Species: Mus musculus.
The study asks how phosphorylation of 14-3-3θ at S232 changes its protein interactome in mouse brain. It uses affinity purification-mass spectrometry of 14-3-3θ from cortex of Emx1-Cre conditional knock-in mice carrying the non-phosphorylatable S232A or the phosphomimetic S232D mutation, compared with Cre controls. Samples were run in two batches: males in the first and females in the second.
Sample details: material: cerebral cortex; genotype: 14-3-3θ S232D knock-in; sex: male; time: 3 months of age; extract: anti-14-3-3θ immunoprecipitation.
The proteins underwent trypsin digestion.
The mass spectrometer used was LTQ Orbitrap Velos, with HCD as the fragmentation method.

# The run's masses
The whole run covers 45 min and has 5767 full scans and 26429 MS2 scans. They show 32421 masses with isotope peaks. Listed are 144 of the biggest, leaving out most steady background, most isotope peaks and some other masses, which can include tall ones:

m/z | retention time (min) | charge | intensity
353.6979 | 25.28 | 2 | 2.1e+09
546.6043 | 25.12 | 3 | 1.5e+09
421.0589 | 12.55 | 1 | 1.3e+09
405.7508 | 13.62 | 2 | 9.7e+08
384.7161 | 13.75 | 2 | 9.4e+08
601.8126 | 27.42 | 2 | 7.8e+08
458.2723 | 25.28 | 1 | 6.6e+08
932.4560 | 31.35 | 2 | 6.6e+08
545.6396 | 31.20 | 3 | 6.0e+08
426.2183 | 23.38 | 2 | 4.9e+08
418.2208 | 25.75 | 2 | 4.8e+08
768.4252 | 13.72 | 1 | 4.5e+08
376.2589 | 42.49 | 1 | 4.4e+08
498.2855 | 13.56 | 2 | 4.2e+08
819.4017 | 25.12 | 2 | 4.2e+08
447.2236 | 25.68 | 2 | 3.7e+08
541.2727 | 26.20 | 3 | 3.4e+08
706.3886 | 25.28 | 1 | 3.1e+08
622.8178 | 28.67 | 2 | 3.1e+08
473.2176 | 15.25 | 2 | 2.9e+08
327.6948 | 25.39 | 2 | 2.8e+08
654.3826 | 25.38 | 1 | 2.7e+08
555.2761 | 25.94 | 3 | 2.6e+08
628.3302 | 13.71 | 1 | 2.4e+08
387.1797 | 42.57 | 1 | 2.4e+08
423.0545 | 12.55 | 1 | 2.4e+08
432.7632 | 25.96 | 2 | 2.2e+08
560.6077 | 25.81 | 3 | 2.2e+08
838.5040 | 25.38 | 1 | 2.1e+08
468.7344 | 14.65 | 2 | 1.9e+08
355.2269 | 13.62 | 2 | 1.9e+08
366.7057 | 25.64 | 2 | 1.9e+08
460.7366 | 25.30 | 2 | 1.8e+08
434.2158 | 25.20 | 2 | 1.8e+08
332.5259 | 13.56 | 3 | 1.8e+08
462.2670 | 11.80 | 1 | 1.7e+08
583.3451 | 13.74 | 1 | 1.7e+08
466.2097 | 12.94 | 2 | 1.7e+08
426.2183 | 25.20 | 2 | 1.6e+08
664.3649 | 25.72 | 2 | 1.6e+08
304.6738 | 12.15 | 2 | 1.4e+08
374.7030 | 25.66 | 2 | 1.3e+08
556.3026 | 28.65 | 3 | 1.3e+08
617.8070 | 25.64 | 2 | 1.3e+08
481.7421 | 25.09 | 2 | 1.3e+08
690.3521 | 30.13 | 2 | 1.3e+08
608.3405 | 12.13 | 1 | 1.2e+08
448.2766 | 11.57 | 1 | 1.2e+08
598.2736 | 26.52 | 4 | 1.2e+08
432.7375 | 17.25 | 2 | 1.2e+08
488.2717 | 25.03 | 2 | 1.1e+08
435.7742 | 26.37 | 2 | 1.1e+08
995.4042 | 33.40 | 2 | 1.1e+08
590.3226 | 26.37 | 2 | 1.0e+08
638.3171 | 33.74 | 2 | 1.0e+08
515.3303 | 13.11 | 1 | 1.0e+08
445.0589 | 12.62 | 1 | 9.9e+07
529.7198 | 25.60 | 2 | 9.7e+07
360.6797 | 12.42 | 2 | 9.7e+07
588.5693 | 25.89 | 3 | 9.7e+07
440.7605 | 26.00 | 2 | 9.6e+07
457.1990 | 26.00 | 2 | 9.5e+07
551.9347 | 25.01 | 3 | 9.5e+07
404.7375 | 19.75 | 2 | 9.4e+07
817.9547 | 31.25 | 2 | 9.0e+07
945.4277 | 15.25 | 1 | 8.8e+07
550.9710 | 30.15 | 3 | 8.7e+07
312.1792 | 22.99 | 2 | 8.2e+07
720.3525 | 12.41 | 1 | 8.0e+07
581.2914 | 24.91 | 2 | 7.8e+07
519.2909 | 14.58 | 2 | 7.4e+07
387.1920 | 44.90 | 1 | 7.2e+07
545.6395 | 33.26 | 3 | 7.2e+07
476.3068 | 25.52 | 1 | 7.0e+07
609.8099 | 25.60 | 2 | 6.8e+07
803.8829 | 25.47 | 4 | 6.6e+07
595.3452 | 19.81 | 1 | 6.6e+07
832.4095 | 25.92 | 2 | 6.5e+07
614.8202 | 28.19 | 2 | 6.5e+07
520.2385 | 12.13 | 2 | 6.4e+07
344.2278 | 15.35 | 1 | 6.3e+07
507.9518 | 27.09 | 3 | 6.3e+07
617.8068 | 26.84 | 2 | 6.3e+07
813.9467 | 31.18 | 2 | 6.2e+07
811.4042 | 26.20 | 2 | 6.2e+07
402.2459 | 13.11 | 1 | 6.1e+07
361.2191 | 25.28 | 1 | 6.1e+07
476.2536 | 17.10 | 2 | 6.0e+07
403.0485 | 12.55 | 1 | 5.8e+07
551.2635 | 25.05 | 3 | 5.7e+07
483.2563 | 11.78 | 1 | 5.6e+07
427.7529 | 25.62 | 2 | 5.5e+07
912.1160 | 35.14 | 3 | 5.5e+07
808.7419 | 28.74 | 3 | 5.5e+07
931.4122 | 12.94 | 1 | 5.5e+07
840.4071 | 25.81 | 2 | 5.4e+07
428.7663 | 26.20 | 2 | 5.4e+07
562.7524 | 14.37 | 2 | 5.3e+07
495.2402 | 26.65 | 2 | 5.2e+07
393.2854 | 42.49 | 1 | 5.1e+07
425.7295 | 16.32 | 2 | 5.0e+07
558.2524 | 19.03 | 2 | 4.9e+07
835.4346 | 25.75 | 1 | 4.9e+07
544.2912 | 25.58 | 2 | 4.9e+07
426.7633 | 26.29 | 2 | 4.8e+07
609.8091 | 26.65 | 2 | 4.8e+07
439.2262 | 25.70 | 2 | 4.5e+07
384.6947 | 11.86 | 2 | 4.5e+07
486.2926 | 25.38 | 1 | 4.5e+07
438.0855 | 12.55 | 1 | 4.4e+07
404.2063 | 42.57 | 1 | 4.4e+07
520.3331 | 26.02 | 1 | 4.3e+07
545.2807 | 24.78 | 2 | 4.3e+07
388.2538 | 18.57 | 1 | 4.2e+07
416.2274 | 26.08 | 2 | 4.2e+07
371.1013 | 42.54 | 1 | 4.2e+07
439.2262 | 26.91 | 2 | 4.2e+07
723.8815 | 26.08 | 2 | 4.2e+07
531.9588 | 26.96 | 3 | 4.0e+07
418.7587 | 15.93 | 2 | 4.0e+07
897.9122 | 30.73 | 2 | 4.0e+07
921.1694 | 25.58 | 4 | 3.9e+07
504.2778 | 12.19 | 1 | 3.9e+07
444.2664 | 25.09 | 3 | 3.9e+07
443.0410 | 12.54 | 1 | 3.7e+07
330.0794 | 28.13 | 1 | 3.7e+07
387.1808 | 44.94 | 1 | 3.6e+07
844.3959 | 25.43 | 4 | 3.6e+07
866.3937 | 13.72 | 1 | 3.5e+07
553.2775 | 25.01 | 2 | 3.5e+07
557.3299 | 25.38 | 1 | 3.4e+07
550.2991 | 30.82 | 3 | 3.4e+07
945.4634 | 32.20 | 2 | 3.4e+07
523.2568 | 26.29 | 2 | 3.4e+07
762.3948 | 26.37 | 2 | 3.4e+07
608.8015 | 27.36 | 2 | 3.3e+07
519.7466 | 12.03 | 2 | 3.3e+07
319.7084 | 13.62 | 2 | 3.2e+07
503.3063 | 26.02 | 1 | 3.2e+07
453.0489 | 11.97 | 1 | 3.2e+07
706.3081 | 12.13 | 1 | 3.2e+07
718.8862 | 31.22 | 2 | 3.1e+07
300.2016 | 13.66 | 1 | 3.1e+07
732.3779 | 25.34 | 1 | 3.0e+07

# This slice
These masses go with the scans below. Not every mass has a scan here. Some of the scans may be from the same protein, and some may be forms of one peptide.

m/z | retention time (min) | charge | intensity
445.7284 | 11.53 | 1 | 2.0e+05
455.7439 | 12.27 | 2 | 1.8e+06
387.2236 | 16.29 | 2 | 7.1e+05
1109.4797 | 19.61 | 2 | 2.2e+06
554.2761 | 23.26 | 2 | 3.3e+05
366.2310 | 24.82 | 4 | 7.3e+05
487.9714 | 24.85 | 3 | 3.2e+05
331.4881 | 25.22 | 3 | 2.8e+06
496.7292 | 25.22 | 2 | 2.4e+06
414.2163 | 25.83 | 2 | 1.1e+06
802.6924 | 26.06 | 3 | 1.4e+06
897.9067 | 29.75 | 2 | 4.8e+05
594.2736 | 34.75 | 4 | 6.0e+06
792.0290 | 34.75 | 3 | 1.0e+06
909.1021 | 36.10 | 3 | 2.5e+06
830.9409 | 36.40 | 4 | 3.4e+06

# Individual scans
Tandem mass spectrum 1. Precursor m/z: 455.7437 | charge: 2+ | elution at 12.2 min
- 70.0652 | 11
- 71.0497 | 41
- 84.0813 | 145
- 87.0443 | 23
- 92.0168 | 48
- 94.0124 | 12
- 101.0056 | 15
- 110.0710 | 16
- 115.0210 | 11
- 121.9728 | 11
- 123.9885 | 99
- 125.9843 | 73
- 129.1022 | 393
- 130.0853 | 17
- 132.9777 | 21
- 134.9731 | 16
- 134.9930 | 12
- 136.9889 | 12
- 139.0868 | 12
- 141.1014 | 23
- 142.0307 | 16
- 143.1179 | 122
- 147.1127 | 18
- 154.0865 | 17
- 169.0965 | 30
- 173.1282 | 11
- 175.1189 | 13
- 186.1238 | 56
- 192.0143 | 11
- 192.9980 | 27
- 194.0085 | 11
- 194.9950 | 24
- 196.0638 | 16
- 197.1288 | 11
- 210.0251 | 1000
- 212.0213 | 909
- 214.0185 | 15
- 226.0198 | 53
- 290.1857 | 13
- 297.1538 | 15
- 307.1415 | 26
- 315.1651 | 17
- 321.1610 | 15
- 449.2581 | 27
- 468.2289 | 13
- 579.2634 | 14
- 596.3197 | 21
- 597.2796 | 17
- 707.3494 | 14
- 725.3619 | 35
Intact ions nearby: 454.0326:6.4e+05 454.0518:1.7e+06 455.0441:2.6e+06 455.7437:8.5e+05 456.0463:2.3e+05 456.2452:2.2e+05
Sequence: GKEFK(+14.02)C(+57.02)K, probability 0.40
Annotated peaks: 84.08 is K-NH3 immonium, 129.10 is y1-H2O, 130.09 is y1-NH3, 147.11 is y1, 169.10 is b2-NH3, 186.12 is b2, 297.15 is b3-H2O, 307.14 is y2, 315.17 is b3, 449.26 is y3, 596.32 is y4, 707.35 is y5-H2O, 725.36 is y5

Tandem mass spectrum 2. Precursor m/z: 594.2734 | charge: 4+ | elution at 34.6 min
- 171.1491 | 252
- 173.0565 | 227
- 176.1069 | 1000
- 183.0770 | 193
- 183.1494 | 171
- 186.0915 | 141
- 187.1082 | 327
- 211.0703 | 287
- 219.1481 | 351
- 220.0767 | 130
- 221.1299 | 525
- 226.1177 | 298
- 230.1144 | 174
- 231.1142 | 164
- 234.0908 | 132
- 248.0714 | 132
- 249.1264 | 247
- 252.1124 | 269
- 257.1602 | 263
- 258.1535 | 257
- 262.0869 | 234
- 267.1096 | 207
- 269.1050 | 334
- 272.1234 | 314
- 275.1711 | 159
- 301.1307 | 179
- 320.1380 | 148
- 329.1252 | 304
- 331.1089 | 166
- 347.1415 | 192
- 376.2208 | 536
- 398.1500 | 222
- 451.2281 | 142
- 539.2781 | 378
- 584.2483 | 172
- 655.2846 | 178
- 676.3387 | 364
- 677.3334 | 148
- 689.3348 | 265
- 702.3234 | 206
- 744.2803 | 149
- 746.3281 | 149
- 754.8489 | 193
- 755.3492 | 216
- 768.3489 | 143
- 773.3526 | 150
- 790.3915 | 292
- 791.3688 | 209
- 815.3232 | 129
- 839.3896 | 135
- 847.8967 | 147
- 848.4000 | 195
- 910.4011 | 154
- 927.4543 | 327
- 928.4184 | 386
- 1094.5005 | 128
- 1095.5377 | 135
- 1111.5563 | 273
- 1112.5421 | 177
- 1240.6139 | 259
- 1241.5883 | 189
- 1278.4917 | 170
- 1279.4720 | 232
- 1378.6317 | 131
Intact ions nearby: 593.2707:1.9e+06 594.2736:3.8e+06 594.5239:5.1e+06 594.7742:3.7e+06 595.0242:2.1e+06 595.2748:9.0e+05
Sequence: GDVFTC(+57.02)SVMHEALHNHYTQK, probability 0.99
Annotated peaks: 173.06 is b2, 226.12 is y5+++, 257.16 is y2-H2O, 272.12 is b3, 275.17 is y2, 376.22 is y3, 398.15 is MHE internal, 451.23 is HEAL internal, 539.28 is y4, 676.34 is y5, 689.33 is y11++, 754.85 is y12++, 755.35 is y12++ 13C, 773.35 is y6-NH3, 790.39 is y6, 839.39 is y14-NH3++, 847.90 is y14++, 848.40 is y14++ 13C, 910.40 is y7-NH3, 927.45 is y7, 1111.56 is y9, 1240.61 is y10

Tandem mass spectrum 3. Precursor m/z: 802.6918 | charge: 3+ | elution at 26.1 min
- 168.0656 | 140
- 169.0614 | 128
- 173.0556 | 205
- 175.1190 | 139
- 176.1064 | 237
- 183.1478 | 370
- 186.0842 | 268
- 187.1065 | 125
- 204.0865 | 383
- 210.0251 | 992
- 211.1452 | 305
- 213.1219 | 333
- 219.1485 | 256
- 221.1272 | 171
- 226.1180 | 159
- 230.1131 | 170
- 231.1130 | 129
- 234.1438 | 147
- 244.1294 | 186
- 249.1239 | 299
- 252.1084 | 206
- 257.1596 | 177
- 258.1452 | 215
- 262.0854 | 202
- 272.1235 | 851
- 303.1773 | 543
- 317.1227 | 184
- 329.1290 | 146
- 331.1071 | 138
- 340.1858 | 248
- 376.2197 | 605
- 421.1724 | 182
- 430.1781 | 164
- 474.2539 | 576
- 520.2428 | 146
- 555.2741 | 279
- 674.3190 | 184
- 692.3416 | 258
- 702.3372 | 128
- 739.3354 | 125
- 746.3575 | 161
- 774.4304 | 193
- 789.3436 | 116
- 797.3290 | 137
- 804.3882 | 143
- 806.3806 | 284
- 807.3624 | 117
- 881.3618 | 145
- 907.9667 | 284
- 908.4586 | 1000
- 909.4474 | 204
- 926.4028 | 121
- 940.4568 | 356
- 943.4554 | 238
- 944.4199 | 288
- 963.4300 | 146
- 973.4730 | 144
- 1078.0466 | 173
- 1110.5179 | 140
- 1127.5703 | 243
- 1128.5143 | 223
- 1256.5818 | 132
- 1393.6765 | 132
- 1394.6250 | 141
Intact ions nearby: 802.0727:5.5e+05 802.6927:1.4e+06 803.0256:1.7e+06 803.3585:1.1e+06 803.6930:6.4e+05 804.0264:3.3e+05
Against scan 2, the neutral mass is about 31.99 Da heavier. Shared peaks include scan 2's b2, b3 and y3.
Sequence: GDVFTC(+57.02)SVM(+15.99)HEALHNH(+15.99)YTQK, probability 0.55
Annotated peaks: 173.06 is b2, 244.13 is a3, 257.16 is y2-H2O, 258.15 is y2-NH3, 272.12 is b3, 376.22 is y3, 520.24 is b5, 555.27 is y9-H2O++, 674.32 is y5-H2O, 692.34 is y5, 789.34 is y6-NH3, 806.38 is y6, 926.40 is y7-NH3, 943.46 is y7, 1110.52 is y9-NH3, 1127.57 is y9, 1256.58 is y10, 1393.68 is y11

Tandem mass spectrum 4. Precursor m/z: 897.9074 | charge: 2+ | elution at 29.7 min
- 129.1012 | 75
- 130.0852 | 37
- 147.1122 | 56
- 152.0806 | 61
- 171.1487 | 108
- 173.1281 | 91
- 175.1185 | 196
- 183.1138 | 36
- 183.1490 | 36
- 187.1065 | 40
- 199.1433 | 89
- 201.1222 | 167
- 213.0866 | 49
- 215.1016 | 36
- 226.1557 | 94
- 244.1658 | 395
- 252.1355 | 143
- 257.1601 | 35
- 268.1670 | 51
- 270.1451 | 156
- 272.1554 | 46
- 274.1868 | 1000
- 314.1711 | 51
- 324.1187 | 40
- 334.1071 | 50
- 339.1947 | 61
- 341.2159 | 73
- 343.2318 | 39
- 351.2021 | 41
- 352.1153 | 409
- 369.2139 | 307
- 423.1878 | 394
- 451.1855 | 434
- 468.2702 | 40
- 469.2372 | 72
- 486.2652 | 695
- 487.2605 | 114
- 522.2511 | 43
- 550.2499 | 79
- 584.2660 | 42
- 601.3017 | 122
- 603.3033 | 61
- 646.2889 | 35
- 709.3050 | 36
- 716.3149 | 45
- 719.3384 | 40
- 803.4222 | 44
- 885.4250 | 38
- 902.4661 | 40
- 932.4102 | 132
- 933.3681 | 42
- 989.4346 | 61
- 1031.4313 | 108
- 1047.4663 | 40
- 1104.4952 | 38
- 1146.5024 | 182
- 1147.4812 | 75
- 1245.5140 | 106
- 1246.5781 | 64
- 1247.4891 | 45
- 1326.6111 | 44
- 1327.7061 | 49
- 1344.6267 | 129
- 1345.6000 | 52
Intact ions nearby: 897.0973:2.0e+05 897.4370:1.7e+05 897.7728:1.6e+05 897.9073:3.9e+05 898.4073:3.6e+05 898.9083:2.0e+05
Sequence: VTC(+47.98)VVVDVSEDDPDVR, probability 0.90
Annotated peaks: 171.15 is VV-CO internal, 173.13 is a2, 175.12 is y1, 183.11 is b2-H2O, 187.11 is VS internal, 199.14 is VV internal, 201.12 is b2, 213.09 is DP internal, 215.10 is VD internal, 257.16 is y2-NH3, 274.19 is y2, 314.17 is VVD internal, 324.12 is a3, 334.11 is b3-H2O, 352.12 is b3, 423.19 is a4, 451.19 is b4, 469.24 is y4-NH3, 486.27 is y4, 550.25 is b5, 584.27 is y5-NH3, 601.30 is y5, 716.31 is y6, 932.41 is y8, 1146.50 is y10, 1326.61 is y12-H2O, 1344.63 is y12

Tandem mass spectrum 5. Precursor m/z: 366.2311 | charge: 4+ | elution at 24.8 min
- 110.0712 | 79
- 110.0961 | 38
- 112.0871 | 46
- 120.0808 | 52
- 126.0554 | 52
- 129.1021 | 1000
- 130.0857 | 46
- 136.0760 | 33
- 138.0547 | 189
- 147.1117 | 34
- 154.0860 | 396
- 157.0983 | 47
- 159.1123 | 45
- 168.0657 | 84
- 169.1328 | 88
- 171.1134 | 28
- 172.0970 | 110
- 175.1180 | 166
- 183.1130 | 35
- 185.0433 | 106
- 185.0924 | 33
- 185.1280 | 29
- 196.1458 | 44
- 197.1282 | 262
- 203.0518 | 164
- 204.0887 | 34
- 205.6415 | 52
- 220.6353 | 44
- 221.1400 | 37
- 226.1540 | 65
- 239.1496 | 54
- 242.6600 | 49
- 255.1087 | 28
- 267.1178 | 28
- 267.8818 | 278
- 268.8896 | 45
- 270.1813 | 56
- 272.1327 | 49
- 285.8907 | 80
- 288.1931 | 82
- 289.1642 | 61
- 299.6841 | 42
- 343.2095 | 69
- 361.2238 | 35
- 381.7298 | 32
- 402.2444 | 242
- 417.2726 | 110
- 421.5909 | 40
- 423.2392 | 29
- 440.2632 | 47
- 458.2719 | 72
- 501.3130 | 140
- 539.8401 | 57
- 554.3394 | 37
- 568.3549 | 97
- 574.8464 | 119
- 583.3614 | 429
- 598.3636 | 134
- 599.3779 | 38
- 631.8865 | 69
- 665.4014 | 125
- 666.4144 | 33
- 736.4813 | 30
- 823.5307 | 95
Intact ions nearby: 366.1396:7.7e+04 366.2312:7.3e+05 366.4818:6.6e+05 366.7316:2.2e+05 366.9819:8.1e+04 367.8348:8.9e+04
Sequence: AKPSVRPKPVLNR, probability 0.99
Annotated peaks: 112.09 is R-NH3 immonium, 175.12 is y1, 183.11 is b2-NH3, 272.13 is y2-NH3, 289.16 is y2, 299.68 is y5++, 343.21 is SVR internal, 402.24 is y3, 421.59 is y11+++, 440.26 is PSVR internal, 501.31 is y4, 539.84 is y9++, 574.85 is y10-NH3++, 583.36 is y10++, 598.36 is y5, 631.89 is y11++

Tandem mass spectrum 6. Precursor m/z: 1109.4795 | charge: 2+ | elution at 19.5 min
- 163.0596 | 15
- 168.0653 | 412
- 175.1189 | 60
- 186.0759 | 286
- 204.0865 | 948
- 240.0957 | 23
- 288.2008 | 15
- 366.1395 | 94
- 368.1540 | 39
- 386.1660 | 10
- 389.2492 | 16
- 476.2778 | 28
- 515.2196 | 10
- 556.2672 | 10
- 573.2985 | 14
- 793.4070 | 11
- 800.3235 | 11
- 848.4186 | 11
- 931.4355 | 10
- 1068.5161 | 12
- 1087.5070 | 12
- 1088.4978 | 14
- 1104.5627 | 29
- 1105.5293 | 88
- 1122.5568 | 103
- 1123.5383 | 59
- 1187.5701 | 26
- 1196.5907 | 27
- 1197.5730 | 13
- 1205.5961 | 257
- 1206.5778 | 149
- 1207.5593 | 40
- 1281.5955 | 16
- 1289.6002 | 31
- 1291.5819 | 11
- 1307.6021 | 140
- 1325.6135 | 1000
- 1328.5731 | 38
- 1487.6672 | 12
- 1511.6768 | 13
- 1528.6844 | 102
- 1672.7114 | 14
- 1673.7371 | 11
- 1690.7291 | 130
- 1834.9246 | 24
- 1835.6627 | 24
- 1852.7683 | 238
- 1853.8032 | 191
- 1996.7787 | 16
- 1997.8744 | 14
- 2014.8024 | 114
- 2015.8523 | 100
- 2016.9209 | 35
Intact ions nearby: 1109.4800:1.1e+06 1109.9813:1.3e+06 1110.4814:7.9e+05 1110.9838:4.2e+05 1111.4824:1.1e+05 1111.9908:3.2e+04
Sequence: EQQFN(+1095.40)STIR, probability 0.90
Annotated peaks: 168.07 is HexNAc-2H2O, 175.12 is y1, 186.08 is HexNAc-H2O, 204.09 is HexNAc, 240.10 is b2-H2O, 288.20 is y2, 366.14 is HexHexNAc, 368.15 is b3-H2O, 386.17 is b3, 389.25 is y3, 476.28 is y4, 515.22 is b4-H2O, 573.30 is y5-NH3, 848.42 is y7-NH3, 1122.56 is Y0, 1325.61 is Y1, 1528.68 is Y2

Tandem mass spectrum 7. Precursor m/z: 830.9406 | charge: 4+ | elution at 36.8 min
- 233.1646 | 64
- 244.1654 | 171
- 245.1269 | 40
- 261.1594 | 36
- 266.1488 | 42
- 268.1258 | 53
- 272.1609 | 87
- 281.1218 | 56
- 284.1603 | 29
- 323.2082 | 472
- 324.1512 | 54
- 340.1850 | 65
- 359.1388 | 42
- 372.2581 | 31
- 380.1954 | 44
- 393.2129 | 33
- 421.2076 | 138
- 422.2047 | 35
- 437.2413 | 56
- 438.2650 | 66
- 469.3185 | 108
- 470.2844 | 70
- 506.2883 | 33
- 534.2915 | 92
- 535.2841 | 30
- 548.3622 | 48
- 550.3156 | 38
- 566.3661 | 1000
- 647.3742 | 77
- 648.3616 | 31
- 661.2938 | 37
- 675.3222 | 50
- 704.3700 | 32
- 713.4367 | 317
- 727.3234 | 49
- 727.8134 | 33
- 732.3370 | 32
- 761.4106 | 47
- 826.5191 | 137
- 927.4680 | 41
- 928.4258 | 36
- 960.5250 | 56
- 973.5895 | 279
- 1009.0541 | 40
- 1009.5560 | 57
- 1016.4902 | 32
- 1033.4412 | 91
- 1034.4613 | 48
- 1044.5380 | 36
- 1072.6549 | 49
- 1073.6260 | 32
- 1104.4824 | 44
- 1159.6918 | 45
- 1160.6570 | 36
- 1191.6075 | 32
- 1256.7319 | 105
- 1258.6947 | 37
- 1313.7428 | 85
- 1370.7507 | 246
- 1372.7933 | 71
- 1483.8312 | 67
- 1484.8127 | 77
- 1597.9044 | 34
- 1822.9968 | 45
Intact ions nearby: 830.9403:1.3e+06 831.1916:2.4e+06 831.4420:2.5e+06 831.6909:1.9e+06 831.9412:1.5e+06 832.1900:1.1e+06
Sequence: TVAPSTC(+71.04)SKPTC(+57.02)PPPELLGGPSVFIFPPKPK, probability 0.30
Annotated peaks: 233.16 is FI-CO internal, 244.17 is y2, 245.13 is FP internal, 261.16 is FI internal, 266.15 is PSV-H2O internal, 272.16 is b3, 284.16 is PSV internal, 323.21 is PPK internal, 340.19 is PEL internal, 359.14 is PTC(+57.02) internal, 372.26 is y3, 421.21 is PPPE internal, 437.24 is PPEL internal, 469.32 is y4, 534.29 is PPPEL internal, 566.37 is y5, 647.37 is PPPELL internal, 713.44 is y6, 826.52 is y7, 973.59 is y8, 1072.65 is y9, 1159.69 is y10, 1256.73 is y11, 1313.74 is y12

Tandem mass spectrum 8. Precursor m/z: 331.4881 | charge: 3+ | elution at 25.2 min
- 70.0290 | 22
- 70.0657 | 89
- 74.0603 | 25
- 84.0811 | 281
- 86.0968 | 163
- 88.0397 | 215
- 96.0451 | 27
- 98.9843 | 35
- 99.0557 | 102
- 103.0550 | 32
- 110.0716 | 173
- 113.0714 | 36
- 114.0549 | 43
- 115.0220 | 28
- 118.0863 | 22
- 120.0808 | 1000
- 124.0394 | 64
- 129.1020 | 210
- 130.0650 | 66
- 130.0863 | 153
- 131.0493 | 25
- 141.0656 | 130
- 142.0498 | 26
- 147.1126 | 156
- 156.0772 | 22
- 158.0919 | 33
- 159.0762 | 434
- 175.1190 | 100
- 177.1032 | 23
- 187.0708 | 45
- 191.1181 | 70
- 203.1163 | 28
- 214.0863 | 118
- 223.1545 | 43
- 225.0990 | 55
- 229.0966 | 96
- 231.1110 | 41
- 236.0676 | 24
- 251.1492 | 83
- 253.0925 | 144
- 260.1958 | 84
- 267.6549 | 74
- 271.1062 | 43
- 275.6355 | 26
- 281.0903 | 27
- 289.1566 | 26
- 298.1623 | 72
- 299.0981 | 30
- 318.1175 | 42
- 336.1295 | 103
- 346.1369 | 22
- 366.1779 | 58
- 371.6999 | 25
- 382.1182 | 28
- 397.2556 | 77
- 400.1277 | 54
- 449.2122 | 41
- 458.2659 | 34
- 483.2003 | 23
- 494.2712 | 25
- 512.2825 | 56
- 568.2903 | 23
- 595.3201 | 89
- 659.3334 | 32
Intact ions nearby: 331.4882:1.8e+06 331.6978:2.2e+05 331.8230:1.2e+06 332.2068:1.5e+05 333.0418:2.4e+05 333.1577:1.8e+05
Sequence: DAFM(+15.99)DHLK, probability 0.98
Annotated peaks: 74.06 is y1++, 84.08 is K-NH3 immonium, 86.10 is L/I immonium, 88.04 is a1, 110.07 is H immonium, 120.08 is F immonium, 129.10 is y1-H2O, 130.09 is y1-NH3, 147.11 is y1, 159.08 is a2, 187.07 is b2, 223.15 is HL-CO internal, 225.10 is DH-CO internal, 251.15 is HL internal, 253.09 is DH internal, 260.20 is y2, 366.18 is DHL internal, 397.26 is y3, 400.13 is M(+15.99)DH internal, 494.27 is y4-H2O, 512.28 is y4, 595.32 is y5-CH4SO

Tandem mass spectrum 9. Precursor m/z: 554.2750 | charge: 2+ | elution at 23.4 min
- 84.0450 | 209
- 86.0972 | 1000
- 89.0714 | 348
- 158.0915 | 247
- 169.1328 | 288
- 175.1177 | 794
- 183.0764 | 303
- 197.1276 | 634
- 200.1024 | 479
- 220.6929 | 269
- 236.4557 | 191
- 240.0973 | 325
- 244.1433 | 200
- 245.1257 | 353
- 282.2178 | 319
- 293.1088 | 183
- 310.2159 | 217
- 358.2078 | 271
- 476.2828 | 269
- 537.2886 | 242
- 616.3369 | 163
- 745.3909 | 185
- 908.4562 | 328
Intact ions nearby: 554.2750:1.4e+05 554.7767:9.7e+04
Sequence: AQYEEIAQR, probability 0.85
Annotated peaks: 84.05 is E-H2O immonium, 86.10 is L/I immonium, 158.09 is y1-NH3, 175.12 is y1, 183.08 is b2-NH3, 200.10 is b2, 616.34 is y5, 745.39 is y6, 908.46 is y7

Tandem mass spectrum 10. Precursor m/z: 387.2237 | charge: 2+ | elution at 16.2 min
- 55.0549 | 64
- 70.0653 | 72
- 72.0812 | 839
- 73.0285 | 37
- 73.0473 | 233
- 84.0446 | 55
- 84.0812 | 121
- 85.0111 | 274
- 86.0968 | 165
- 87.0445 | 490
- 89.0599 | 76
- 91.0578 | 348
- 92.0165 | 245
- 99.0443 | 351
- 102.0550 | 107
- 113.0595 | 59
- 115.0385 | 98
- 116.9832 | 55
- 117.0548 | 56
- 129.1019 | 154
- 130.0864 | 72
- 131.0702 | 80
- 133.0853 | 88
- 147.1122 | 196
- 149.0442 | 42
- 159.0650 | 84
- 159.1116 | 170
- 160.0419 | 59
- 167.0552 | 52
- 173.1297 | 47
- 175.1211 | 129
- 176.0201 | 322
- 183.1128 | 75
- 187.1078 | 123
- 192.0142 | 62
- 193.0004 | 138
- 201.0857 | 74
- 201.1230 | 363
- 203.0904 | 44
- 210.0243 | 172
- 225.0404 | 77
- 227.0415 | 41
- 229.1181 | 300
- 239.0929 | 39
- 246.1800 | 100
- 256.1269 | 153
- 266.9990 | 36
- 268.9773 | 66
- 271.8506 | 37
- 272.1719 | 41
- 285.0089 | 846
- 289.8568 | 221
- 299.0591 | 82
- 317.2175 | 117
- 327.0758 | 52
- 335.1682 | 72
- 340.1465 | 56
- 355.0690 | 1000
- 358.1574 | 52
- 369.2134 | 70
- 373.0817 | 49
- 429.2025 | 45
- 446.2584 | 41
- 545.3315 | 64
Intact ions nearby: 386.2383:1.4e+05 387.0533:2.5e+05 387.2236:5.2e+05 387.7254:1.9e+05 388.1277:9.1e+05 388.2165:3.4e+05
Sequence: unknown

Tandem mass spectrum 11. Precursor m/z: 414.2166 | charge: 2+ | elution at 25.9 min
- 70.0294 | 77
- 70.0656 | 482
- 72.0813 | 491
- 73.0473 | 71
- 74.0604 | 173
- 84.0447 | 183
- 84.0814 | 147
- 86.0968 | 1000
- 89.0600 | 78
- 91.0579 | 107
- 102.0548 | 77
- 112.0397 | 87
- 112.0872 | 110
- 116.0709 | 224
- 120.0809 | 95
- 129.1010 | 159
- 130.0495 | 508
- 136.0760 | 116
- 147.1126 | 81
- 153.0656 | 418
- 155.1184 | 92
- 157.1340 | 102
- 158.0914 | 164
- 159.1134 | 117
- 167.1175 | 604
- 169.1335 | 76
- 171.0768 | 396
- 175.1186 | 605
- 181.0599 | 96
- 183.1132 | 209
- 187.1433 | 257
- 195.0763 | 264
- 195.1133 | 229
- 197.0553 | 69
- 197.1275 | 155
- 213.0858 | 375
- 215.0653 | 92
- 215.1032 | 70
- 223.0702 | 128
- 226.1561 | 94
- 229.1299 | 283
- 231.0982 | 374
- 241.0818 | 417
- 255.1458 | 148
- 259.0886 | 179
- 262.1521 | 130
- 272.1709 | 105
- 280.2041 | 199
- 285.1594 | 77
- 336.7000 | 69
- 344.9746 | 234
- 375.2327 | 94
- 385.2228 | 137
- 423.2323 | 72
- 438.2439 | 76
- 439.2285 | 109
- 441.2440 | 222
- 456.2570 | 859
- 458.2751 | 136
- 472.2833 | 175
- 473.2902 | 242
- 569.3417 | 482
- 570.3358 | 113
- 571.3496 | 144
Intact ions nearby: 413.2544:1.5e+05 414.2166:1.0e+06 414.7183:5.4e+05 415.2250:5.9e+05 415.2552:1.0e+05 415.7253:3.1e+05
Sequence: EEPPSLR, probability 0.60
Annotated peaks: 70.07 is P immonium, 84.04 is E-H2O immonium, 86.10 is L/I immonium, 102.05 is a1, 112.09 is R-NH3 immonium, 158.09 is y1-NH3, 175.12 is y1, 231.10 is a2, 241.08 is b2-H2O, 259.09 is b2, 375.23 is y3, 472.28 is y4, 569.34 is y5

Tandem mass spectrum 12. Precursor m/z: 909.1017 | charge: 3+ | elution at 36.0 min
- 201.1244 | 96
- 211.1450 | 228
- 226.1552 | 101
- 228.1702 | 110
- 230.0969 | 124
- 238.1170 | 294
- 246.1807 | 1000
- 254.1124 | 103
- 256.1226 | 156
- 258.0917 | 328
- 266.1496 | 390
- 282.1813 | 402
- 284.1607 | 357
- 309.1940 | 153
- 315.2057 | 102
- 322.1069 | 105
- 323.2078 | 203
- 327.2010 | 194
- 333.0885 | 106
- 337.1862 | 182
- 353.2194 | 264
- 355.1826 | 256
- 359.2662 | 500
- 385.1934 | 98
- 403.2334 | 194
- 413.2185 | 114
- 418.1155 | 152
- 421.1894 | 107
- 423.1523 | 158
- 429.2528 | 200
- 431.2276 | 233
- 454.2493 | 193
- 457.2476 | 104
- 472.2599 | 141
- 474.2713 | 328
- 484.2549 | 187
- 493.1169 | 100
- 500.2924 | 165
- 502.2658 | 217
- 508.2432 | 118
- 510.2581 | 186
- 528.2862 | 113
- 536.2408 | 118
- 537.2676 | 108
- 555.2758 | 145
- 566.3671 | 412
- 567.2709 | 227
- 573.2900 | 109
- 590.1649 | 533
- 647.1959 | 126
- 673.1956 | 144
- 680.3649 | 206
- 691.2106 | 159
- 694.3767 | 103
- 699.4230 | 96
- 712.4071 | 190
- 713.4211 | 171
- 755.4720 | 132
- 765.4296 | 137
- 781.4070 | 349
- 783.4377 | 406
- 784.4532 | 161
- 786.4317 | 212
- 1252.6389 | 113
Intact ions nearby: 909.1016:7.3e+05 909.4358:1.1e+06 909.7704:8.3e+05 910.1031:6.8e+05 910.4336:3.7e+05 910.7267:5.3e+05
Sequence: APSVFPLAPC(+57.02)C(+57.02)GDTPSSTVTLGC(+47.98)LVK, probability 0.40
Annotated peaks: 228.17 is y2-H2O, 238.12 is b3-H2O, 246.18 is y2, 266.15 is PSV-H2O internal, 282.18 is PLA internal, 284.16 is PSV internal, 322.11 is LGC(+47.98) internal, 333.09 is C(+57.02)GD internal, 337.19 is b4-H2O, 359.27 is y3, 423.15 is TLGC(+47.98) internal, 431.23 is PSVF internal, 474.27 is a5, 484.25 is b5-H2O, 493.12 is C(+57.02)C(+57.02)GD internal, 502.27 is b5, 510.26 is y4, 567.27 is y5, 573.29 is PSSTVT internal, 590.16 is PC(+57.02)C(+57.02)GD internal, 680.36 is y6, 712.41 is b7, 765.43 is b8-H2O, 781.41 is y7, 783.44 is b8, 1252.64 is y12

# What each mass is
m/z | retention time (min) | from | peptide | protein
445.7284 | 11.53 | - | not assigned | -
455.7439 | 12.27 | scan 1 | GKEFK(+14.02)C(+57.02)K (only a guess) | -
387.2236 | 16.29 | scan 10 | not assigned | -
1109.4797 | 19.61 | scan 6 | EQQFN(+1095.40)STIR | -
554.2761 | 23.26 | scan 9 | AQYEEIAQR | KRT2 of Homo sapiens (or a close relative), a contaminant
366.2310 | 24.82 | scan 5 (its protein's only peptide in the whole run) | AKPSVRPKPVLNR | Sh3pxd2a (rests on one peptide)
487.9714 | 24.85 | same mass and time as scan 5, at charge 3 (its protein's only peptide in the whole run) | AKPSVRPKPVLNR | Sh3pxd2a (rests on one peptide)
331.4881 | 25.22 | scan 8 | DAFM(+15.99)DHLK | Srcin1
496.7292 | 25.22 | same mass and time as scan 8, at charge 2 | DAFM(+15.99)DHLK | Srcin1
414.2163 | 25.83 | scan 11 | EEPPSLR (uncertain) | -
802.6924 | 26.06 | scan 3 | GDVFTC(+57.02)SVM(+15.99)HEALHNH(+15.99)YTQK (uncertain) | -
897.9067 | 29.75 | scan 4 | VTC(+47.98)VVVDVSEDDPDVR | a variant or close relative of Ighg2b
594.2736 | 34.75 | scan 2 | GDVFTC(+57.02)SVMHEALHNHYTQK | -
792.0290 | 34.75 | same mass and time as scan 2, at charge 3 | GDVFTC(+57.02)SVMHEALHNHYTQK | -
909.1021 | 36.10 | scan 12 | APSVFPLAPC(+57.02)C(+57.02)GDTPSSTVTLGC(+47.98)LVK (only a guess) | -
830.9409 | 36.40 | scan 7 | TVAPSTC(+71.04)SKPTC(+57.02)PPPELLGGPSVFIFPPKPK (only a guess) | -